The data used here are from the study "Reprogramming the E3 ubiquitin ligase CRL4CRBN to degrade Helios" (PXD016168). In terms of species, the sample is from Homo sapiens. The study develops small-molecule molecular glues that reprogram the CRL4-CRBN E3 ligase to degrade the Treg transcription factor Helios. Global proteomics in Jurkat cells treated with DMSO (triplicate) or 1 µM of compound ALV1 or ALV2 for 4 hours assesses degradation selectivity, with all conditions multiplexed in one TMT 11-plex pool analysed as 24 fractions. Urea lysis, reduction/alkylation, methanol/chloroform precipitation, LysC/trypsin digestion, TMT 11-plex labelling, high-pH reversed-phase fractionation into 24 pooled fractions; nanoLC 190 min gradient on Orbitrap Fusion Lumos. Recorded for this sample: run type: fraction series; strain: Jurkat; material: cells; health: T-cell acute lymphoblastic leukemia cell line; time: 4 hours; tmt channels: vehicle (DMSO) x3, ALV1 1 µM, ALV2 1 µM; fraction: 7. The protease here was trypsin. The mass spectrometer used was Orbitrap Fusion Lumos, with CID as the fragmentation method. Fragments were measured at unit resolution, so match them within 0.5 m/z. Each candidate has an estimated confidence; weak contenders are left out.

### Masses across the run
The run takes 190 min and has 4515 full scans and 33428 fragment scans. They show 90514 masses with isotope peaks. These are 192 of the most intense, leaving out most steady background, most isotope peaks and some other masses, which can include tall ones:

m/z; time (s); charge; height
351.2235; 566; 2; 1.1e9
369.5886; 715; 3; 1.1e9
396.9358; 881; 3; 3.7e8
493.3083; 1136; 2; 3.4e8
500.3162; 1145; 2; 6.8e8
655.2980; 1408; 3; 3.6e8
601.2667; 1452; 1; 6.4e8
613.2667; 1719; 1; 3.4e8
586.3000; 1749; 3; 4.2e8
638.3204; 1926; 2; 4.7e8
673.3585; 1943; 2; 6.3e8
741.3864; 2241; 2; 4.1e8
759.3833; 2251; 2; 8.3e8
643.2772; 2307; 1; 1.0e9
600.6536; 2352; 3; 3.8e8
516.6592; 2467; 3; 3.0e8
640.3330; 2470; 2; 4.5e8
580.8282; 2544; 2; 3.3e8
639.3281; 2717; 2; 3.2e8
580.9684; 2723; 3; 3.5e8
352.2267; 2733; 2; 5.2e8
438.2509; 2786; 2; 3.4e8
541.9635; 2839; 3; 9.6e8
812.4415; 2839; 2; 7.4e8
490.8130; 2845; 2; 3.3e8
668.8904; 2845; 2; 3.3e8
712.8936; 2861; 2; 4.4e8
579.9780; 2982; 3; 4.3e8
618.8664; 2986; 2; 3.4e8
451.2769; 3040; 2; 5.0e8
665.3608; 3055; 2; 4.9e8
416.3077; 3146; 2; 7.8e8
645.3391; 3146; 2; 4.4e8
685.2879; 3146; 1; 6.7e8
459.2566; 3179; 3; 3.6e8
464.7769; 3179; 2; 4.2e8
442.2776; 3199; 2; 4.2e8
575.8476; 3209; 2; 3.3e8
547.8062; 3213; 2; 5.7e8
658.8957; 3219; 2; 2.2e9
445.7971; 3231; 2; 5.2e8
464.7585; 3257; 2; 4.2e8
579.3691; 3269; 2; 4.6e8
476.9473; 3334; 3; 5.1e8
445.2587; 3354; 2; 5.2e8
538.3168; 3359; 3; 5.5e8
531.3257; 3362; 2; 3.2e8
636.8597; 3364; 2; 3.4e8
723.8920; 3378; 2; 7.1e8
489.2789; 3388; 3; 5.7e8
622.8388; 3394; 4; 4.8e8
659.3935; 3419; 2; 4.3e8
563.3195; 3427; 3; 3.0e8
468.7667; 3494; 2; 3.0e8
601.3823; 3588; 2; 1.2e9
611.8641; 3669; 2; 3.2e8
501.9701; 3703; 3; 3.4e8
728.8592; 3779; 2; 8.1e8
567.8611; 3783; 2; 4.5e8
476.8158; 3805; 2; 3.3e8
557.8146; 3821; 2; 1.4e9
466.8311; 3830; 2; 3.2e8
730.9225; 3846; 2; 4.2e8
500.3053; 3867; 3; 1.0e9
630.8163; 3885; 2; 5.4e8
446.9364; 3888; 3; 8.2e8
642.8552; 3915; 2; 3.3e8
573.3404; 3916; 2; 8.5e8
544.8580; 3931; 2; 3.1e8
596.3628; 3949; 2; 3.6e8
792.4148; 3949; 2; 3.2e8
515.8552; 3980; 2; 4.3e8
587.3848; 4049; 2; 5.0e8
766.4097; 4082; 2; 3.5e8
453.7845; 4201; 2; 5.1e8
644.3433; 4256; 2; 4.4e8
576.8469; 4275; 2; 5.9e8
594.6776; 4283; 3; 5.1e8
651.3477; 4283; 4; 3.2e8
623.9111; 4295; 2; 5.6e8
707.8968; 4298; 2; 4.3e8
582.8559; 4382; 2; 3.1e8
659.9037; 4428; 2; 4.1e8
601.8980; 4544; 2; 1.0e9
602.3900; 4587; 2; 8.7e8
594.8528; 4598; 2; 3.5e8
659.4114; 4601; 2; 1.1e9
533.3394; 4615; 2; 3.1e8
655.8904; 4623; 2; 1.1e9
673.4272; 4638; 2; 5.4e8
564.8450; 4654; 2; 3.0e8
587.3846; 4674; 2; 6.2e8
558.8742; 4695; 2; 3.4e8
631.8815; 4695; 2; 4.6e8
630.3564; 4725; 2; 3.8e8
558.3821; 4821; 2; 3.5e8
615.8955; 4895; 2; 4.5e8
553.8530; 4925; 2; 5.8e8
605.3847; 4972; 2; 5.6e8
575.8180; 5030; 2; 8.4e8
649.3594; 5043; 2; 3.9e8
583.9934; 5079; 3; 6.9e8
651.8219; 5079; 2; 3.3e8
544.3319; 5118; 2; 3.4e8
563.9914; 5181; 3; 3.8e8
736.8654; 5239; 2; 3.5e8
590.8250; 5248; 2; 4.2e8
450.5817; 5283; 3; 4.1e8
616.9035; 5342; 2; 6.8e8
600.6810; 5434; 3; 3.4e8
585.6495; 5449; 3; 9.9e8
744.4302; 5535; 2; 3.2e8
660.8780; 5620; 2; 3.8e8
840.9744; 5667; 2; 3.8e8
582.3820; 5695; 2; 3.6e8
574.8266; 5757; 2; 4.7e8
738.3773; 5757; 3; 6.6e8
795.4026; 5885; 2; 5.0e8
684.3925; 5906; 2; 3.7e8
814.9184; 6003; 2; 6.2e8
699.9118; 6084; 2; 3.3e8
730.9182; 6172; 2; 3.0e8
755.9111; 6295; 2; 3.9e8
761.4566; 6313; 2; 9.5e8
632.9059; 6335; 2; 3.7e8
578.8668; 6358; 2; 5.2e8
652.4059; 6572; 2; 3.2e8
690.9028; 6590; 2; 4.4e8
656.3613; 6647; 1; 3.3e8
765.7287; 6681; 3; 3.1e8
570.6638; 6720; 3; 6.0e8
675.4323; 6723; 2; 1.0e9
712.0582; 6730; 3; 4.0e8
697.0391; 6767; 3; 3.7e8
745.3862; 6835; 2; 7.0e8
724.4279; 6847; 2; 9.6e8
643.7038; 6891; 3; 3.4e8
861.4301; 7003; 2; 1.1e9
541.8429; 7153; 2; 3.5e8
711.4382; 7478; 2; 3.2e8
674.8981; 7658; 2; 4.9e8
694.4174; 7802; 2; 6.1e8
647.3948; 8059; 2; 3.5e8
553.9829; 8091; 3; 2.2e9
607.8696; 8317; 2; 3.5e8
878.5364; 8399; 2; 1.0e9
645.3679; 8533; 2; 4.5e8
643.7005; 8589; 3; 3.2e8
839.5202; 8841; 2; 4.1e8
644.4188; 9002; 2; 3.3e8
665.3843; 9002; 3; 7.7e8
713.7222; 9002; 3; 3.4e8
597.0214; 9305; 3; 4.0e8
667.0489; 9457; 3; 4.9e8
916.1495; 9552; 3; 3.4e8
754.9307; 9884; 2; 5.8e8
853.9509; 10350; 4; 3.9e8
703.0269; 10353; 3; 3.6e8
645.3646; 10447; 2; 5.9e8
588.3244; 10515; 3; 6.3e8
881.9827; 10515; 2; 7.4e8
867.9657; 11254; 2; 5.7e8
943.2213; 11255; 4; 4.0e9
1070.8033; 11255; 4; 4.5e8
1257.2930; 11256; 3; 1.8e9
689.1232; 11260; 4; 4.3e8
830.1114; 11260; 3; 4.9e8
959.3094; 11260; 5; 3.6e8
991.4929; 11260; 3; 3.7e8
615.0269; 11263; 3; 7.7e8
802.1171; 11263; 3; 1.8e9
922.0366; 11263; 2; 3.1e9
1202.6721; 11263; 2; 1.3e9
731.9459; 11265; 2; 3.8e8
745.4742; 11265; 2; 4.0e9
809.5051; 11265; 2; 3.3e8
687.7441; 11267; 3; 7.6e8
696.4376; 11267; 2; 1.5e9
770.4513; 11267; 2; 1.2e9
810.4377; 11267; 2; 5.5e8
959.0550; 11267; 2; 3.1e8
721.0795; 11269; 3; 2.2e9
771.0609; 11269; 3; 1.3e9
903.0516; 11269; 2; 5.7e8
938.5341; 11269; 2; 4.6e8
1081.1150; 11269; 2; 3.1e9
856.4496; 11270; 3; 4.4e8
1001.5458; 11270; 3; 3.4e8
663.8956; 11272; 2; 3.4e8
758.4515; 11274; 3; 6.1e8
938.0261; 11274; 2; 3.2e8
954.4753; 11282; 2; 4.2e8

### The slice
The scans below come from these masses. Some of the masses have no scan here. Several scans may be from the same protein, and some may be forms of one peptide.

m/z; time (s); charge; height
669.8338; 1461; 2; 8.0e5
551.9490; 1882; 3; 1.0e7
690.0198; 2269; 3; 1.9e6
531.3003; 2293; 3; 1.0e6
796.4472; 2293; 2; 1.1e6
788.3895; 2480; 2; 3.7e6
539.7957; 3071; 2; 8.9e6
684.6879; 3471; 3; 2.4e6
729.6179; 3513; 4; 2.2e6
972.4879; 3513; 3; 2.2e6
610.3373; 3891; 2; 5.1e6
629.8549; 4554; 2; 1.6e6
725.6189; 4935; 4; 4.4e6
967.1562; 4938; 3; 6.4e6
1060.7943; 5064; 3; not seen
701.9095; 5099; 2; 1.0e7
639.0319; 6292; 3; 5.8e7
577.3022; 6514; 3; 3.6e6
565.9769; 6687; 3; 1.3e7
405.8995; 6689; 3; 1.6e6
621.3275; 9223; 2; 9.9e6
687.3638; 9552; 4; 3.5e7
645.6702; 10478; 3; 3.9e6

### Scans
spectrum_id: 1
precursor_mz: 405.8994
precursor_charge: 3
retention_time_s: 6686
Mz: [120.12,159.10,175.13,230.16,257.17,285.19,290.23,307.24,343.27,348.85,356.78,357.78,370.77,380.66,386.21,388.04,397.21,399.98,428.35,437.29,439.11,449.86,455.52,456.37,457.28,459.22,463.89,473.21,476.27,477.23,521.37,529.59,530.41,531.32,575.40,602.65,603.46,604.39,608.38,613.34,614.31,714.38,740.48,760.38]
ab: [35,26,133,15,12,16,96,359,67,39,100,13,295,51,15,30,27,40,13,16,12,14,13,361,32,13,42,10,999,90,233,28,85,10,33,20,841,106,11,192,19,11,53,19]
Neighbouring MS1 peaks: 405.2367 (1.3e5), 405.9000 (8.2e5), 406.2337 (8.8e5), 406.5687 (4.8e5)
Matched peaks: imm(F) 120.12 | imm(W) 159.10 | y1+ 175.13 | y2+ 290.23 | y4++ 307.24 | b1+ 343.27 | b4++ 370.77 | y5++ 380.66 | precursor-H2O+++ 399.98 | b2+ 456.37 | b2+ M+1 457.28 | b5++ 463.89 | y3+ 476.27 | y3+ M+1 477.23 | b6++ 521.37 | a3+ 575.40 | b3+ 603.46 | b3+ M+1 604.39 | y4+ 613.34 | y4+ M+1 614.31 | b4+ 740.48 | y5+ 760.38
Sequence: (tmt)-LIFHWDR
Conf.: 99%
Source protein: DNA repair protein RAD51 homolog 3 (RAD51C, O43502)

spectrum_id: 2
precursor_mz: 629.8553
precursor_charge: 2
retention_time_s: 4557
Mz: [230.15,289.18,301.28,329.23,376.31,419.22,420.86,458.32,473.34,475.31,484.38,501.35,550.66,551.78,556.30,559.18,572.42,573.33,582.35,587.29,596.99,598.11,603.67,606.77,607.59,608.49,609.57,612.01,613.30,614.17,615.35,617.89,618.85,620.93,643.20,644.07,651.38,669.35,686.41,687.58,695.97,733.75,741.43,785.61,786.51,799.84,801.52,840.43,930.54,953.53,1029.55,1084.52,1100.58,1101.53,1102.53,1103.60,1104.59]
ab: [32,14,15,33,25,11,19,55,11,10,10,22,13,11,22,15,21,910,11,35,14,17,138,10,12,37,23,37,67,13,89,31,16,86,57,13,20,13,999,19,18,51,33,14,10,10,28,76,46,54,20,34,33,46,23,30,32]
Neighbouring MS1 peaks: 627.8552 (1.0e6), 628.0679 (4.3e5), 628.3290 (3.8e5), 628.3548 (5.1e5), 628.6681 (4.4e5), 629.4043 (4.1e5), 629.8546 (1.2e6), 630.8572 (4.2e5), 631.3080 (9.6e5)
Matched peaks: b1+ 329.23 | y3+ 419.22 | b2+ 458.32 | y4-NH3+ 501.35 | b3-NH3+ 556.30 | y5-NH3+ 572.42 | b3+ 573.33 | precursor-H2O++ 620.93 | y6+ 686.41 | y6+ M+1 687.58 | b5+ 741.43 | y7+ 801.52 | b6+ 840.43 | y8+ 930.54 | b7+ 953.53 | b8+ 1084.52
Sequence: (tmt)-VEDPAVIMR
Conf.: 99%
Source protein: Rho GTPase-activating protein 25 (ARHGAP25, P42331)

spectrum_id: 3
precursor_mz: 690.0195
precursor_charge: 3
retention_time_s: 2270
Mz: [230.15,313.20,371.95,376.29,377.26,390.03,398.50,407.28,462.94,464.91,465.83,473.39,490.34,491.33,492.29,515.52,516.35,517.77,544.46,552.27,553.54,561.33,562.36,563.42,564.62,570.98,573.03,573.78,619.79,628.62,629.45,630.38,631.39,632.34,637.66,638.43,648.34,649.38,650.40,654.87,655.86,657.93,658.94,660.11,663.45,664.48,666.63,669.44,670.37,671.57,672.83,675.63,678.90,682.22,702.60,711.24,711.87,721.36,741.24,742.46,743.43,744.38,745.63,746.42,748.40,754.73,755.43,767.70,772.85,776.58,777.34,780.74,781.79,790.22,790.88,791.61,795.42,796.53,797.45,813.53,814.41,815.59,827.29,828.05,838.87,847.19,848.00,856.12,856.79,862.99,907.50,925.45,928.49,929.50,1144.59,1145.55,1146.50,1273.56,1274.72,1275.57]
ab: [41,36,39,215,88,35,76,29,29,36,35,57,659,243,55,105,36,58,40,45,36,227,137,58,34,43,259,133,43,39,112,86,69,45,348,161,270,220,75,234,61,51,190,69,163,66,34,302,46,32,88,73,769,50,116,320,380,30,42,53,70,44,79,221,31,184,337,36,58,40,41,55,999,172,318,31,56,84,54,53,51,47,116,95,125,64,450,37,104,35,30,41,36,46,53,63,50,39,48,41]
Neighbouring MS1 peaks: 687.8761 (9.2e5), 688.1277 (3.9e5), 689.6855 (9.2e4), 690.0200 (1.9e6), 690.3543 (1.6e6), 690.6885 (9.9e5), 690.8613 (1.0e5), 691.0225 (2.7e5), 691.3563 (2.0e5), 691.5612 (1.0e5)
Matched peaks: y1+ 376.29 | y2+ 490.34 | y2+ M+1 491.33 | b7++ 515.52 | y3+ 561.33 | y8++ 570.98 | b8++ 573.03 | b3+ 629.45 | b9++ 637.66 | y4+ 648.34 | y10-H2O++ 654.87 | b10++ 711.24 | b4+ 742.46 | b11++ 754.73 | b12++ 790.22 | b5+ 813.53 | b6+ 928.49 | b8+ 1144.59 | b9+ 1273.56
Sequence: (tmt)-HYVIADTDEM(ox)SANK(tmt)
Conf.: 99%
Source protein: UDP-N-acetylglucosamine transferase subunit ALG14 (ALG14, Q96F25)

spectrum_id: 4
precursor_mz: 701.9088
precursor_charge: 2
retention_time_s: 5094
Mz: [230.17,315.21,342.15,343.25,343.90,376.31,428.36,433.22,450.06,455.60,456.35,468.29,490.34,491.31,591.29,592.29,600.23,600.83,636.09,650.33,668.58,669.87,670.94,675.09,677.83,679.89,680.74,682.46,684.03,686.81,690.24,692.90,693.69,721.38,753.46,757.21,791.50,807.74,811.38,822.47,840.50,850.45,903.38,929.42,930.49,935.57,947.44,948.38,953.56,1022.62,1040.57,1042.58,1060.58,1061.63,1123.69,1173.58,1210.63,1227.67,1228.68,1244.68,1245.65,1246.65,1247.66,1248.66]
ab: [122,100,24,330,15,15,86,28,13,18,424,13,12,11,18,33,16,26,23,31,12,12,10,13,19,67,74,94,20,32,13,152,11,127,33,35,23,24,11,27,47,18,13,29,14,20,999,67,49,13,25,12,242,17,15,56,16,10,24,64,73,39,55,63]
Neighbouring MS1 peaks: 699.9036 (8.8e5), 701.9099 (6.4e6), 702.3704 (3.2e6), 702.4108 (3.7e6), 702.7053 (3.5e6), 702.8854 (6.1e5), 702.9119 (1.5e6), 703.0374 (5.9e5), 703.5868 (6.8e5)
Matched peaks: a1+ 315.21 | b1+ 343.25 | a2+ 428.36 | y4-NH3+ 433.22 | b2+ 456.35 | y6+ 650.33 | b4+ 682.46 | precursor-H2O++ 692.90 | y7+ 721.38 | b5+ 753.46 | b6-H2O+ 822.47 | b6+ 840.50 | y9-H2O+ 929.42 | b7-H2O+ 935.57 | y9+ 947.44 | y9+ M+1 948.38 | b7+ 953.56 | b8+ 1040.57 | y10+ 1060.58 | y10+ M+1 1061.63 | b10+ 1228.68
Sequence: (tmt)-LIPEASISTSR
Conf.: 99%
Source protein: 5-taurinomethyluridine-[tRNA] synthase subunit MTO1, mitochondrial (MTO1, Q9Y2Z2)

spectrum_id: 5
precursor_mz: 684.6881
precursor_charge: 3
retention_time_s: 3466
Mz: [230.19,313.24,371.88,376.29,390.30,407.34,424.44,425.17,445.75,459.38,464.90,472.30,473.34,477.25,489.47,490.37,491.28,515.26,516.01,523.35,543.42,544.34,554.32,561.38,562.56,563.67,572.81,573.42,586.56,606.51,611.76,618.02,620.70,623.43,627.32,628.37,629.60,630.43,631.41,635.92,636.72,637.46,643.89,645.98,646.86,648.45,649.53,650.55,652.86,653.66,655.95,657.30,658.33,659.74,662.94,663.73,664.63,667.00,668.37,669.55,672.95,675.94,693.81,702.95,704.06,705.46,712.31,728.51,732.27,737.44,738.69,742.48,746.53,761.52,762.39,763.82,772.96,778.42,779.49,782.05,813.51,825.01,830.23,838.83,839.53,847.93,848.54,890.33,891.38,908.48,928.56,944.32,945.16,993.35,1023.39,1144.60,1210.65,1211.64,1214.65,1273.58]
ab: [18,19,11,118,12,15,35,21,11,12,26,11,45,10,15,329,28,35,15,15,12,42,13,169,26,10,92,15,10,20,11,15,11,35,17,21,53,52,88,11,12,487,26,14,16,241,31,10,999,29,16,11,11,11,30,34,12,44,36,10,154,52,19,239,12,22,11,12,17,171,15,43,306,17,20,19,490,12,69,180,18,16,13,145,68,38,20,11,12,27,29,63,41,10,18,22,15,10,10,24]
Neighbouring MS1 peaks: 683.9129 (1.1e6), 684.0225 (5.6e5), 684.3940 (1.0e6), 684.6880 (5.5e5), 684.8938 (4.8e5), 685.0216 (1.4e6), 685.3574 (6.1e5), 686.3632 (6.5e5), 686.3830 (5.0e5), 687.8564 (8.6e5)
Against scan 3, the neutral mass is about 15.99 Da lighter. The peaks in common include that scan's b8+, b8++, b9+, b9++, y1+, y2+, y3+ and y4+. Moved by the same mass, divided by the ion's charge: scan 3's b10++ to 702.95, b11++ to 746.53, b12++ to 782.05.
Matched peaks: y1+ 376.29 | b6++ 464.90 | y2-NH3+ 473.34 | y2+ 490.37 | y2+ M+1 491.28 | b7++ 515.26 | y3-NH3+ 544.34 | y3+ 561.38 | y3+ M+1 562.56 | b8++ 572.81 | b9-H2O++ 628.37 | y4-NH3+ 631.41 | b9++ 637.46 | y4+ 648.45 | y4+ M+1 649.53 | b10++ 702.95 | b11-H2O++ 737.44 | b4+ 742.48 | b11++ 746.53 | b12-H2O++ 772.96 | y5+ 779.49 | b12++ 782.05 | b13++ 838.83 | y6+ 908.48 | b6+ 928.56 | b8+ 1144.60 | b9+ 1273.58
Sequence: (tmt)-HYVIADTDEMSANK(tmt)
Conf.: 99%
Source protein: UDP-N-acetylglucosamine transferase subunit ALG14 (ALG14, Q96F25)

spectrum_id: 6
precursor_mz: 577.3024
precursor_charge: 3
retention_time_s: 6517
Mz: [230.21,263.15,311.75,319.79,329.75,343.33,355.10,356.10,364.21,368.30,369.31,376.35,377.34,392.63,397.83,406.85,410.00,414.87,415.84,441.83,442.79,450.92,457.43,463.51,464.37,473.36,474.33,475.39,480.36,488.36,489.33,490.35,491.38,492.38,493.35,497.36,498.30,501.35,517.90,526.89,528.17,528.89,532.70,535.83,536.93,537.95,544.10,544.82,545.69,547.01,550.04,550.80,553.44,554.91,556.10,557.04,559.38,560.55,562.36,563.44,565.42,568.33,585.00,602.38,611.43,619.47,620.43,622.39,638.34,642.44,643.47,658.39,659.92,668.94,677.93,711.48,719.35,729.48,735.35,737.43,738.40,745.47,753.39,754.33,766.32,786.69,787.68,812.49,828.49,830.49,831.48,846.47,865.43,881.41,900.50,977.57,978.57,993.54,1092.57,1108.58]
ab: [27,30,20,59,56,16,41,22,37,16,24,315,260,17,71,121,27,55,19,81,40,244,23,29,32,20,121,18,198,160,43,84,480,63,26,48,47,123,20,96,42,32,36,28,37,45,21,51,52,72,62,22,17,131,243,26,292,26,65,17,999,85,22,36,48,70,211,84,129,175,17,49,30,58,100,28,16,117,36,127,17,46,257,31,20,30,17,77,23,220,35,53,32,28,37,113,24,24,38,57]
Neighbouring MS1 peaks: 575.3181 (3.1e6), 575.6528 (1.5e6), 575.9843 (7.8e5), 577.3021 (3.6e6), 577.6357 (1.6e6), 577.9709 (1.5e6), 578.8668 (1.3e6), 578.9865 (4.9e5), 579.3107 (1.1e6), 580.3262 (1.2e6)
Matched peaks: b1+ 343.33 | y1+ 376.35 | b6-H2O++ 406.85 | y5-H2O++ 441.83 | y5++ 450.92 | y2-H2O+ 473.36 | b2+ 474.33 | b2+ M+1 475.39 | b7-H2O++ 480.36 | y2+ 491.38 | y2+ M+1 492.38 | y6++ 501.35 | y7++ 544.82 | y3+ 638.34 | b4+ 642.44 | b4+ M+1 643.47 | b10++ 677.93 | b5-H2O+ 711.48 | b5+ 729.48 | y4-H2O+ 735.35 | y4+ 753.39 | y4+ M+1 754.33 | b6-H2O+ 812.49 | b6+ 830.49 | b6+ M+1 831.48 | y5+ 900.50 | b7+ 977.57 | b7+ M+1 978.57 | b8+ 1092.57
Sequence: (tmt)-IMPASTFDM(ox)DK(tmt)
Conf.: 90%
Alternatives: (tmt)-IM(ox)PASTFDMDK(tmt), probability 5%
Too few site-determining ions to place the modification firmly.
Source protein: Carnosine N-methyltransferase (CARNMT1, Q8N4J0)

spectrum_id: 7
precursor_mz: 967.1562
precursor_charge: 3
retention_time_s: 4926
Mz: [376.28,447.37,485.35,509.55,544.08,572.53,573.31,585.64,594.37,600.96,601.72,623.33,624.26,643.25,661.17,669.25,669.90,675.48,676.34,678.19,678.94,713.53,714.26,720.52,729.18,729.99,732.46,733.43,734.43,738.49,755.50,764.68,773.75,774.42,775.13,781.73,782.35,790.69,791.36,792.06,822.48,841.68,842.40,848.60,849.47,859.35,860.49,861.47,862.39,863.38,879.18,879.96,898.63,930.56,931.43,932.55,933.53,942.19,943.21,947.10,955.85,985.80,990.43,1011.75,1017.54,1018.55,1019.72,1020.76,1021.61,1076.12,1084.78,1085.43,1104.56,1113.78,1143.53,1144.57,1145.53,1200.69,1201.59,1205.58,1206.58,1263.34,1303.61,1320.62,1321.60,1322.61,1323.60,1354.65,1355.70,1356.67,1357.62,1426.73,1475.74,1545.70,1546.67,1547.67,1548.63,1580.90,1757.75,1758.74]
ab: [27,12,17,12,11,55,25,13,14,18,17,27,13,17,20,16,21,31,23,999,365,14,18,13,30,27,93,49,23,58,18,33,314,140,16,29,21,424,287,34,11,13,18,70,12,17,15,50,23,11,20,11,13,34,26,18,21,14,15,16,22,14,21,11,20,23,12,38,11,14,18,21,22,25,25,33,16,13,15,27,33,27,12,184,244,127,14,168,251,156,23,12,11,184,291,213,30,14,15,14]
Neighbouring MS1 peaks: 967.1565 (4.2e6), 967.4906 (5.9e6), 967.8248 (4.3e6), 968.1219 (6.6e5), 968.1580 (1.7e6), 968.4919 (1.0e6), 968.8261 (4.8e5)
Matched peaks: y1+ 376.28 | y4+ 675.48 | y13++ 678.19 | y5+ 732.46 | y5+ M+1 733.43 | b15++ 773.75 | y16++ 790.69 | y6+ 861.47 | y6+ M+1 862.39 | b8+ 930.56 | b8+ M+1 931.43 | b9+ 1017.54 | y22++ 1085.43 | b10+ 1104.56 | y10+ 1143.53 | b11+ 1205.58 | b12+ 1320.62 | y13+ 1354.65 | b15+ 1545.70
Sequence: (tmt)-ALASGTEASSTDPGAPGGPGGAEGPMAK(tmt)
Conf.: 99%
Source protein: Ubiquitin-conjugating enzyme E2 S (UBE2S, Q16763)

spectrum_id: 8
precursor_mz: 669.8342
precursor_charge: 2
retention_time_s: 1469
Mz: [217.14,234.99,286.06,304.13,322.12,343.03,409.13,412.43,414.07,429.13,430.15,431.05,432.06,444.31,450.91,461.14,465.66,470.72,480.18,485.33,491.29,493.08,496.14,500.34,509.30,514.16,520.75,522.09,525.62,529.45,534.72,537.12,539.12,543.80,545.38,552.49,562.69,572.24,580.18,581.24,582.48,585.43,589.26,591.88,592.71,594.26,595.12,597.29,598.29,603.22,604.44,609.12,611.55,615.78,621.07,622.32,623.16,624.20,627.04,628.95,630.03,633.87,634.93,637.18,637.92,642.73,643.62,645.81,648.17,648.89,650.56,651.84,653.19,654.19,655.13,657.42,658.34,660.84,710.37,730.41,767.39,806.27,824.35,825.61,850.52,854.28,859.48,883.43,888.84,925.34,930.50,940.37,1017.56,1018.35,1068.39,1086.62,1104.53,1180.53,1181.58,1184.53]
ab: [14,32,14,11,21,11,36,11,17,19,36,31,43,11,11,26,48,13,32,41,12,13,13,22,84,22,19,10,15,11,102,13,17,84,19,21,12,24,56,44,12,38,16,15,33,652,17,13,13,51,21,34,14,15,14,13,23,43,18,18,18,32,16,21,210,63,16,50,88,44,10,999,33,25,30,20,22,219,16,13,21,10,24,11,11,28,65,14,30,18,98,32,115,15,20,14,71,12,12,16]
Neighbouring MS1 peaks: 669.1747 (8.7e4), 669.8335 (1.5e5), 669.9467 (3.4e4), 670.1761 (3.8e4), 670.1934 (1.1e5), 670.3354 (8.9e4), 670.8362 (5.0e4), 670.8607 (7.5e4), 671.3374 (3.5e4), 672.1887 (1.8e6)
Compared with scan 7, this peptide measures about 1560.79 Da lighter. Recurring here: that scan's b8+, b9+ and b10+.
Matched peaks: y2+ 234.99 | y3+ 322.12 | y4+ 409.13 | y5+ 480.18 | b3+ 485.33 | b4+ 572.24 | precursor-H2O++ 660.84 | y8+ 767.39 | y9+ 854.28 | b7+ 859.48 | b8+ 930.50 | b9+ 1017.56 | b10+ 1104.53
Sequence: (tmt)-ALASGTEASSTD
Conf.: 99%
Source protein: Ubiquitin-conjugating enzyme E2 S (UBE2S, Q16763)

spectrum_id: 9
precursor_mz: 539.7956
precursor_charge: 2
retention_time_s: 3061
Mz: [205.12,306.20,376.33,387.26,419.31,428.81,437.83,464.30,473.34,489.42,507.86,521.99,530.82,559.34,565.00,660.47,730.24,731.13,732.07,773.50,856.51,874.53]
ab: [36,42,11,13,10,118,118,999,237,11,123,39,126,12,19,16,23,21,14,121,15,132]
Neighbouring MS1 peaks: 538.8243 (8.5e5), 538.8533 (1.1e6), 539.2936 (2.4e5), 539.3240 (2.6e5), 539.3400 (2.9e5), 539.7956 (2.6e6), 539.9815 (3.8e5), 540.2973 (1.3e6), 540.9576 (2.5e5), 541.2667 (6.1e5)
Matched peaks: y2+ 205.12 | y3+ 306.20 | precursor-H2O++ 530.82 | b3+ 559.34 | b4+ 660.47 | b5+ 773.50 | b6-H2O+ 856.51 | b6+ 874.53
Sequence: (tmt)-EVTTLTAD
Conf.: 99%
Source protein: Ubiquitin-conjugating enzyme E2 S (UBE2S, Q16763)

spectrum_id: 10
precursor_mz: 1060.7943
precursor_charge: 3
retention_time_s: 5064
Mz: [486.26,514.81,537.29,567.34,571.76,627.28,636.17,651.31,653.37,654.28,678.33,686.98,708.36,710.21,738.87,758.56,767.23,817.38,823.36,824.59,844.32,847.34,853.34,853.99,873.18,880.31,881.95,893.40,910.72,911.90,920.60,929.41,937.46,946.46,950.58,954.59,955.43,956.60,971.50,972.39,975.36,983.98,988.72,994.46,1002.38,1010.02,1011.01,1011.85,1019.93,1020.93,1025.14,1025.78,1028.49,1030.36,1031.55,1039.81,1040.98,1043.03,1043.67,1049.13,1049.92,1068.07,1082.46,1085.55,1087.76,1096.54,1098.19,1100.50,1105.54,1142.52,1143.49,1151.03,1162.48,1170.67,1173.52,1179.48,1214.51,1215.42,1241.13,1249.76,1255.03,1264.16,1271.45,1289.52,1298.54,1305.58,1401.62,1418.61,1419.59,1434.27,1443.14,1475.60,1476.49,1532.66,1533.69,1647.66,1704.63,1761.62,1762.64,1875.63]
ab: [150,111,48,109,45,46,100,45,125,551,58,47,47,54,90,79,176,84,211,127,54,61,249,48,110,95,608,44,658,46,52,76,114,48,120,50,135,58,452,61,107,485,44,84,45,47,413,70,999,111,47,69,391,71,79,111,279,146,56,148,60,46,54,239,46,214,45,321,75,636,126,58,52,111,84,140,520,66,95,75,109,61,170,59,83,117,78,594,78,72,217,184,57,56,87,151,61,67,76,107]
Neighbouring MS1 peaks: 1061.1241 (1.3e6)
Matched peaks: no ion series assigned
Sequence: unassigned

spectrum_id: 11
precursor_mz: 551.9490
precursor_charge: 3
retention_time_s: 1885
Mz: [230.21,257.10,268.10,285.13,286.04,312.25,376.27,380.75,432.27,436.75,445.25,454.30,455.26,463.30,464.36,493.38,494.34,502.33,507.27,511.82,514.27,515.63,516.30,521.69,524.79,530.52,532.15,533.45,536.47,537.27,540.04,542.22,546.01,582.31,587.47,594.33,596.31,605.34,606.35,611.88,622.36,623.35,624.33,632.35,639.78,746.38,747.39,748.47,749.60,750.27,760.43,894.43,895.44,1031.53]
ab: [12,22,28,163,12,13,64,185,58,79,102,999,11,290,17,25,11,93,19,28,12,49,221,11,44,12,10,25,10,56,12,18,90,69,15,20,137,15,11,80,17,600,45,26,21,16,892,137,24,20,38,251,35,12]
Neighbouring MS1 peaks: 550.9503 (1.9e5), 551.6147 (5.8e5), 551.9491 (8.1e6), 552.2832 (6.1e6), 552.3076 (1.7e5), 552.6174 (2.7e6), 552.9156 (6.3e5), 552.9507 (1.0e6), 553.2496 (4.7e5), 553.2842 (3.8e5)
Matched peaks: y1+ 376.27 | y4++ 380.75 | b2+ 432.27 | y2-H2O+ or y5-H2O++ 445.25 | y5++ 454.30 | y2+ 463.30 | y2+ M+1 464.36 | y6++ 511.82 | b7++ 516.30 | precursor-H2O+++ 546.01 | b8++ 596.31 | y8++ 611.88 | y3+ 623.35 | y3+ M+1 624.33 | b4+ 632.35 | b9++ 639.78 | b5+ 747.39 | b5+ M+1 748.47 | y4+ 760.43 | b6+ 894.43 | b6+ M+1 895.44 | b7+ 1031.53
Sequence: (tmt)-SDTVDFHC(cam)SK(tmt)
Conf.: 99%
Source protein: Sp110 nuclear body protein (SP110, Q9HB58)

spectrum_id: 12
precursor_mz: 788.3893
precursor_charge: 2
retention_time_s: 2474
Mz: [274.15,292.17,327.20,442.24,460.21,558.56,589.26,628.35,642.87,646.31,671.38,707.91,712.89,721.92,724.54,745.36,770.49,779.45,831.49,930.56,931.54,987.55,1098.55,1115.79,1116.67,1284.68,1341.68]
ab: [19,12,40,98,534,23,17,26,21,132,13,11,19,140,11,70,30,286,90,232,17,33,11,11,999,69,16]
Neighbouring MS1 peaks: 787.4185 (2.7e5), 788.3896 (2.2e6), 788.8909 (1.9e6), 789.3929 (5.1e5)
Matched peaks: y3-H2O+ 274.15 | y3+ 292.17 | y5-H2O+ 442.24 | y5+ 460.21 | b3+ 558.56 | y6+ 589.26 | y7+ 646.31 | y8+ 745.36 | precursor-H2O++ 779.45 | b6+ 831.49 | b7+ 930.56 | b8+ 987.55 | b9+ 1116.67 | b11+ 1284.68 | b12+ 1341.68
Sequence: (tmt)-LSQSGEVGEPAGTD
Conf.: 99%
Source protein: Fermitin family homolog 3 (FERMT3, Q86UX7)

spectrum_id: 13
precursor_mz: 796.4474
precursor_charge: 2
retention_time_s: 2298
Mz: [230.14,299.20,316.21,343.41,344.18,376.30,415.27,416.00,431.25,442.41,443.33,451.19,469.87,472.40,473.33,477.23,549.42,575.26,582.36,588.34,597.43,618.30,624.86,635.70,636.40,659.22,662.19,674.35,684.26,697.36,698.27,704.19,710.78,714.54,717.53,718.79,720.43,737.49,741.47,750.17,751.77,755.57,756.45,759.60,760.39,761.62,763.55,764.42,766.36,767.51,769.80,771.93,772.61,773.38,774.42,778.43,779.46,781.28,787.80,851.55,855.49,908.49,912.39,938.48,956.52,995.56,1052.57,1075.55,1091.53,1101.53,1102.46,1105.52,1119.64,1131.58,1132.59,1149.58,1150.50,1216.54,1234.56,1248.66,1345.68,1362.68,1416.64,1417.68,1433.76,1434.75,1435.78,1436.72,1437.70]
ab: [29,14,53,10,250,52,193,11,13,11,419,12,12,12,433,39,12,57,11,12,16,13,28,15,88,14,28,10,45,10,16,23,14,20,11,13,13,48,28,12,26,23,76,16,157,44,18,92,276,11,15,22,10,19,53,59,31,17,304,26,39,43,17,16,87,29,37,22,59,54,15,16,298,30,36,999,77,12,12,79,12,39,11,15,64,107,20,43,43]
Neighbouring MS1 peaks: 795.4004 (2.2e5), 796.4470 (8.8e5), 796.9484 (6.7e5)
Matched peaks: a1+ 316.21 | b1+ 344.18 | y1+ 376.30 | a2+ 415.27 | b2+ 443.33 | y2+ 473.33 | y9++ 575.26 | y10++ 624.86 | y3+ 636.40 | b5+ 684.26 | y4+ 737.49 | b6+ 741.47 | precursor-H2O++ 787.80 | y5+ 851.55 | b7+ 855.49 | y6+ 908.49 | b8+ 956.52 | y7+ 995.56 | y8+ 1052.57 | a9+ 1091.53 | b9-H2O+ 1101.53 | b9+ 1119.64 | y9-H2O+ 1131.58 | y9-NH3+ 1132.59 | y9+ 1149.58 | y9+ M+1 1150.50 | y10+ 1248.66
Sequence: (tmt)-NVPGSGNTYPK(tmt)
Conf.: 99%
Source protein: PAT complex subunit CCDC47 (CCDC47, Q96A33)

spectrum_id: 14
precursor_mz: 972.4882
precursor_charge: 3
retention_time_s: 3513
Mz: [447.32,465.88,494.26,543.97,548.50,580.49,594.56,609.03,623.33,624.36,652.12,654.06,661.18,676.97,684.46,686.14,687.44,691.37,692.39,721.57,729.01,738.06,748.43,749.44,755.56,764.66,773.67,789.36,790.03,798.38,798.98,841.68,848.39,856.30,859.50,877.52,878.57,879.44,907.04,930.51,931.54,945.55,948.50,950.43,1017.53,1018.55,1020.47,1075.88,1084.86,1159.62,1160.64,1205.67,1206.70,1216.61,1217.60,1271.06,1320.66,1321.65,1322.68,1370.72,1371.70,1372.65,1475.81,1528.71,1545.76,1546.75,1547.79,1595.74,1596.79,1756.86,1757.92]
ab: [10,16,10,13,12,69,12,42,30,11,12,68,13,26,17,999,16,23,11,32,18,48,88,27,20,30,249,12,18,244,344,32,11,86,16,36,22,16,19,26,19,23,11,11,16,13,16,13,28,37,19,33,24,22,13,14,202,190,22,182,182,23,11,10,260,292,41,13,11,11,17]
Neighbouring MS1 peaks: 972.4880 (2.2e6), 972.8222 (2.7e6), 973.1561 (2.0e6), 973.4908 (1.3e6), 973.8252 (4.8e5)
Relative to scan 7, the neutral mass is about 16.00 Da heavier. Recurring here: that scan's b11+, b12+, b15+ and b15++. Shifted by that mass: that scan's y4+ to 691.37, y5+ to 748.43, y6+ to 877.52, y10+ to 1159.62, y13+ to 1370.72.
Matched peaks: y10++ 580.49 | y11++ 609.03 | y13++ 686.14 | y4+ 691.37 | y4+ M+1 692.39 | y14++ 721.57 | b14++ 738.06 | y5+ 748.43 | y5+ M+1 749.44 | b15++ 773.67 | y16++ 798.38 | y17++ 856.30 | y6+ 877.52 | y6+ M+1 878.57 | y10+ 1159.62 | y10+ M+1 1160.64 | b11+ 1205.67 | b11+ M+1 1206.70 | y11+ 1216.61 | y11+ M+1 1217.60 | b12+ 1320.66 | b12+ M+1 1321.65 | y13+ 1370.72 | y13+ M+1 1371.70 | b15+ 1545.76 | b15+ M+1 1546.75 | b18+ 1756.86
Sequence: (tmt)-ALASGTEASSTDPGAPGGPGGAEGPM(ox)AK(tmt)
Conf.: 99%
Source protein: Ubiquitin-conjugating enzyme E2 S (UBE2S, Q16763)

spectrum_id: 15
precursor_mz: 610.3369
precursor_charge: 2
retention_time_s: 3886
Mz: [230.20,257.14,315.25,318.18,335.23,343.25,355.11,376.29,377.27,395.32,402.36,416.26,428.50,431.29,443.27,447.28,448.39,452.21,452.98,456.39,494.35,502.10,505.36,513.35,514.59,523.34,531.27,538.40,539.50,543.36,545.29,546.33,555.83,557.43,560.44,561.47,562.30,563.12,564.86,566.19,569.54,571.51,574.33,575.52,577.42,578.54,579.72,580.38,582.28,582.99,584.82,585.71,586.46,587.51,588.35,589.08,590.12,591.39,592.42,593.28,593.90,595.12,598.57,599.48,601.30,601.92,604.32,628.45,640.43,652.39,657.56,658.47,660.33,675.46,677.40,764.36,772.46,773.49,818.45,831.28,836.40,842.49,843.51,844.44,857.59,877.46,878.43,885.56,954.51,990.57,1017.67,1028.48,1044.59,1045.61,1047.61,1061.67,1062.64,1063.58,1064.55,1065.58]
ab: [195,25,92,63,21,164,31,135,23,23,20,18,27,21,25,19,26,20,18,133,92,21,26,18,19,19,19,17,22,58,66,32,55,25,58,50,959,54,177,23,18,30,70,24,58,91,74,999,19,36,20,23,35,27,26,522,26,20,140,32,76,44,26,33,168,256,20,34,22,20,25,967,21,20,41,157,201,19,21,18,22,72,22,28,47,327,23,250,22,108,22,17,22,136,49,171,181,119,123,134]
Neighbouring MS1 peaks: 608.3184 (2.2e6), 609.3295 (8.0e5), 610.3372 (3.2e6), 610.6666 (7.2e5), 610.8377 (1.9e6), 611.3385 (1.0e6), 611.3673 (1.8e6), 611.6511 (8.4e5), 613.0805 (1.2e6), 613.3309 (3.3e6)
Matched peaks: a1+ 315.25 | y2-NH3+ 318.18 | y2+ 335.23 | b1+ 343.25 | y3+ 448.39 | b2+ 456.39 | b3+ 543.36 | y4-NH3+ 545.29 | y4-NH3+ M+1 546.33 | y4+ 562.30 | y4+ M+1 563.12 | precursor-H2O++ 601.30 | b4-H2O+ 640.43 | b4+ 658.47 | y5-NH3+ 660.33 | y5+ 677.40 | y6+ 764.36 | b5+ 772.46 | b5+ M+1 773.49 | a6+ 857.59 | y7+ 877.46 | y7+ M+1 878.43 | b6+ 885.56 | b7+ 1045.61
Sequence: (tmt)-LLSDNLC(cam)R
Conf.: 99%
Source protein: Breast cancer type 2 susceptibility protein (BRCA2, P51587)

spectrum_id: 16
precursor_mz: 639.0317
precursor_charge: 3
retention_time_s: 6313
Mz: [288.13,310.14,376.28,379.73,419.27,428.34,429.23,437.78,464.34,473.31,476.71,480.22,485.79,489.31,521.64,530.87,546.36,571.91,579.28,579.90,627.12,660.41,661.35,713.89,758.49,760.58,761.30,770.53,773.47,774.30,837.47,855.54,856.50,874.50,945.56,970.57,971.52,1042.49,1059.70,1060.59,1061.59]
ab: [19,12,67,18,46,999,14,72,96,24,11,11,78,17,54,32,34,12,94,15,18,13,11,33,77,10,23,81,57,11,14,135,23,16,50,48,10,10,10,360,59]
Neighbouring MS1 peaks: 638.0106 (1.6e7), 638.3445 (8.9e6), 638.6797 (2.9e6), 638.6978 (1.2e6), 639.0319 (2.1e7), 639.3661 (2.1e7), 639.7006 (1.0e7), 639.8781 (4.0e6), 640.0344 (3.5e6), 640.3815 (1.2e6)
Matched peaks: y1+ 376.28 | y6++ 428.34 | b6++ 437.78 | b7-H2O++ 464.34 | b7++ 473.31 | y7++ 485.79 | b8++ 530.87 | y3+ 546.36 | b9++ 579.28 | b12++ 713.89 | y5+ 758.49 | b13++ 770.53 | b5+ 773.47 | b5+ M+1 774.30 | y6+ 855.54 | b7+ 945.56 | y7+ 970.57 | y7+ M+1 971.52 | b8+ 1060.59 | b8+ M+1 1061.59
Sequence: (tmt)-EVTTLTADPPDGIK(tmt)
Conf.: 99%
Source protein: Ubiquitin-conjugating enzyme E2 S (UBE2S, Q16763)

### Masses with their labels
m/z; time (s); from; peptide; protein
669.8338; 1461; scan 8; (tmt)-ALASGTEASSTD; UBE2S
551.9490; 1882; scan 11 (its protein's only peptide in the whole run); (tmt)-SDTVDFHC(cam)SK(tmt); SP110 (rests on one peptide)
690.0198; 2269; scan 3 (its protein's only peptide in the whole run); (tmt)-HYVIADTDEM(ox)SANK(tmt); ALG14 (rests on one peptide)
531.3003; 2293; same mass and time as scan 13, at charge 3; (tmt)-NVPGSGNTYPK(tmt); CCDC47
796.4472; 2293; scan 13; (tmt)-NVPGSGNTYPK(tmt); CCDC47
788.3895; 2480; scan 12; (tmt)-LSQSGEVGEPAGTD; FERMT3
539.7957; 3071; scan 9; (tmt)-EVTTLTAD; UBE2S
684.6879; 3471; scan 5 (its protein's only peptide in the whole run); (tmt)-HYVIADTDEMSANK(tmt); ALG14 (rests on one peptide)
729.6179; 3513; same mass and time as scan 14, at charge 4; (tmt)-ALASGTEASSTDPGAPGGPGGAEGPM(ox)AK(tmt); UBE2S
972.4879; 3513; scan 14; (tmt)-ALASGTEASSTDPGAPGGPGGAEGPM(ox)AK(tmt); UBE2S
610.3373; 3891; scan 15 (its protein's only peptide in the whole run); (tmt)-LLSDNLC(cam)R; BRCA2 (rests on one peptide)
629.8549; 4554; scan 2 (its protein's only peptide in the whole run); (tmt)-VEDPAVIMR; ARHGAP25 (rests on one peptide)
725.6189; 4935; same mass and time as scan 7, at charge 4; (tmt)-ALASGTEASSTDPGAPGGPGGAEGPMAK(tmt); UBE2S
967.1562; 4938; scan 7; (tmt)-ALASGTEASSTDPGAPGGPGGAEGPMAK(tmt); UBE2S
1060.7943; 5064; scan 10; unknown; -
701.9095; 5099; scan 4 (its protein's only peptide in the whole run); (tmt)-LIPEASISTSR; MTO1 (rests on one peptide)
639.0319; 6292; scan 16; (tmt)-EVTTLTADPPDGIK(tmt); UBE2S
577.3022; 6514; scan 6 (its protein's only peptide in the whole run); (tmt)-IMPASTFDM(ox)DK(tmt) (site uncertain); CARNMT1 (rests on one peptide)
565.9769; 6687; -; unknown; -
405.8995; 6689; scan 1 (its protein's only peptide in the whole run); (tmt)-LIFHWDR; RAD51C (rests on one peptide)
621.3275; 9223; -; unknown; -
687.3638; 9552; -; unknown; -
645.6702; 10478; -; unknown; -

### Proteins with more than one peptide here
- Scans 7, 8, 9, 14 and 16: 4 peptides of Ubiquitin-conjugating enzyme E2 S (UBE2S, Q16763). These scans cover residues 19-32 and 170-197 of its 222 residues.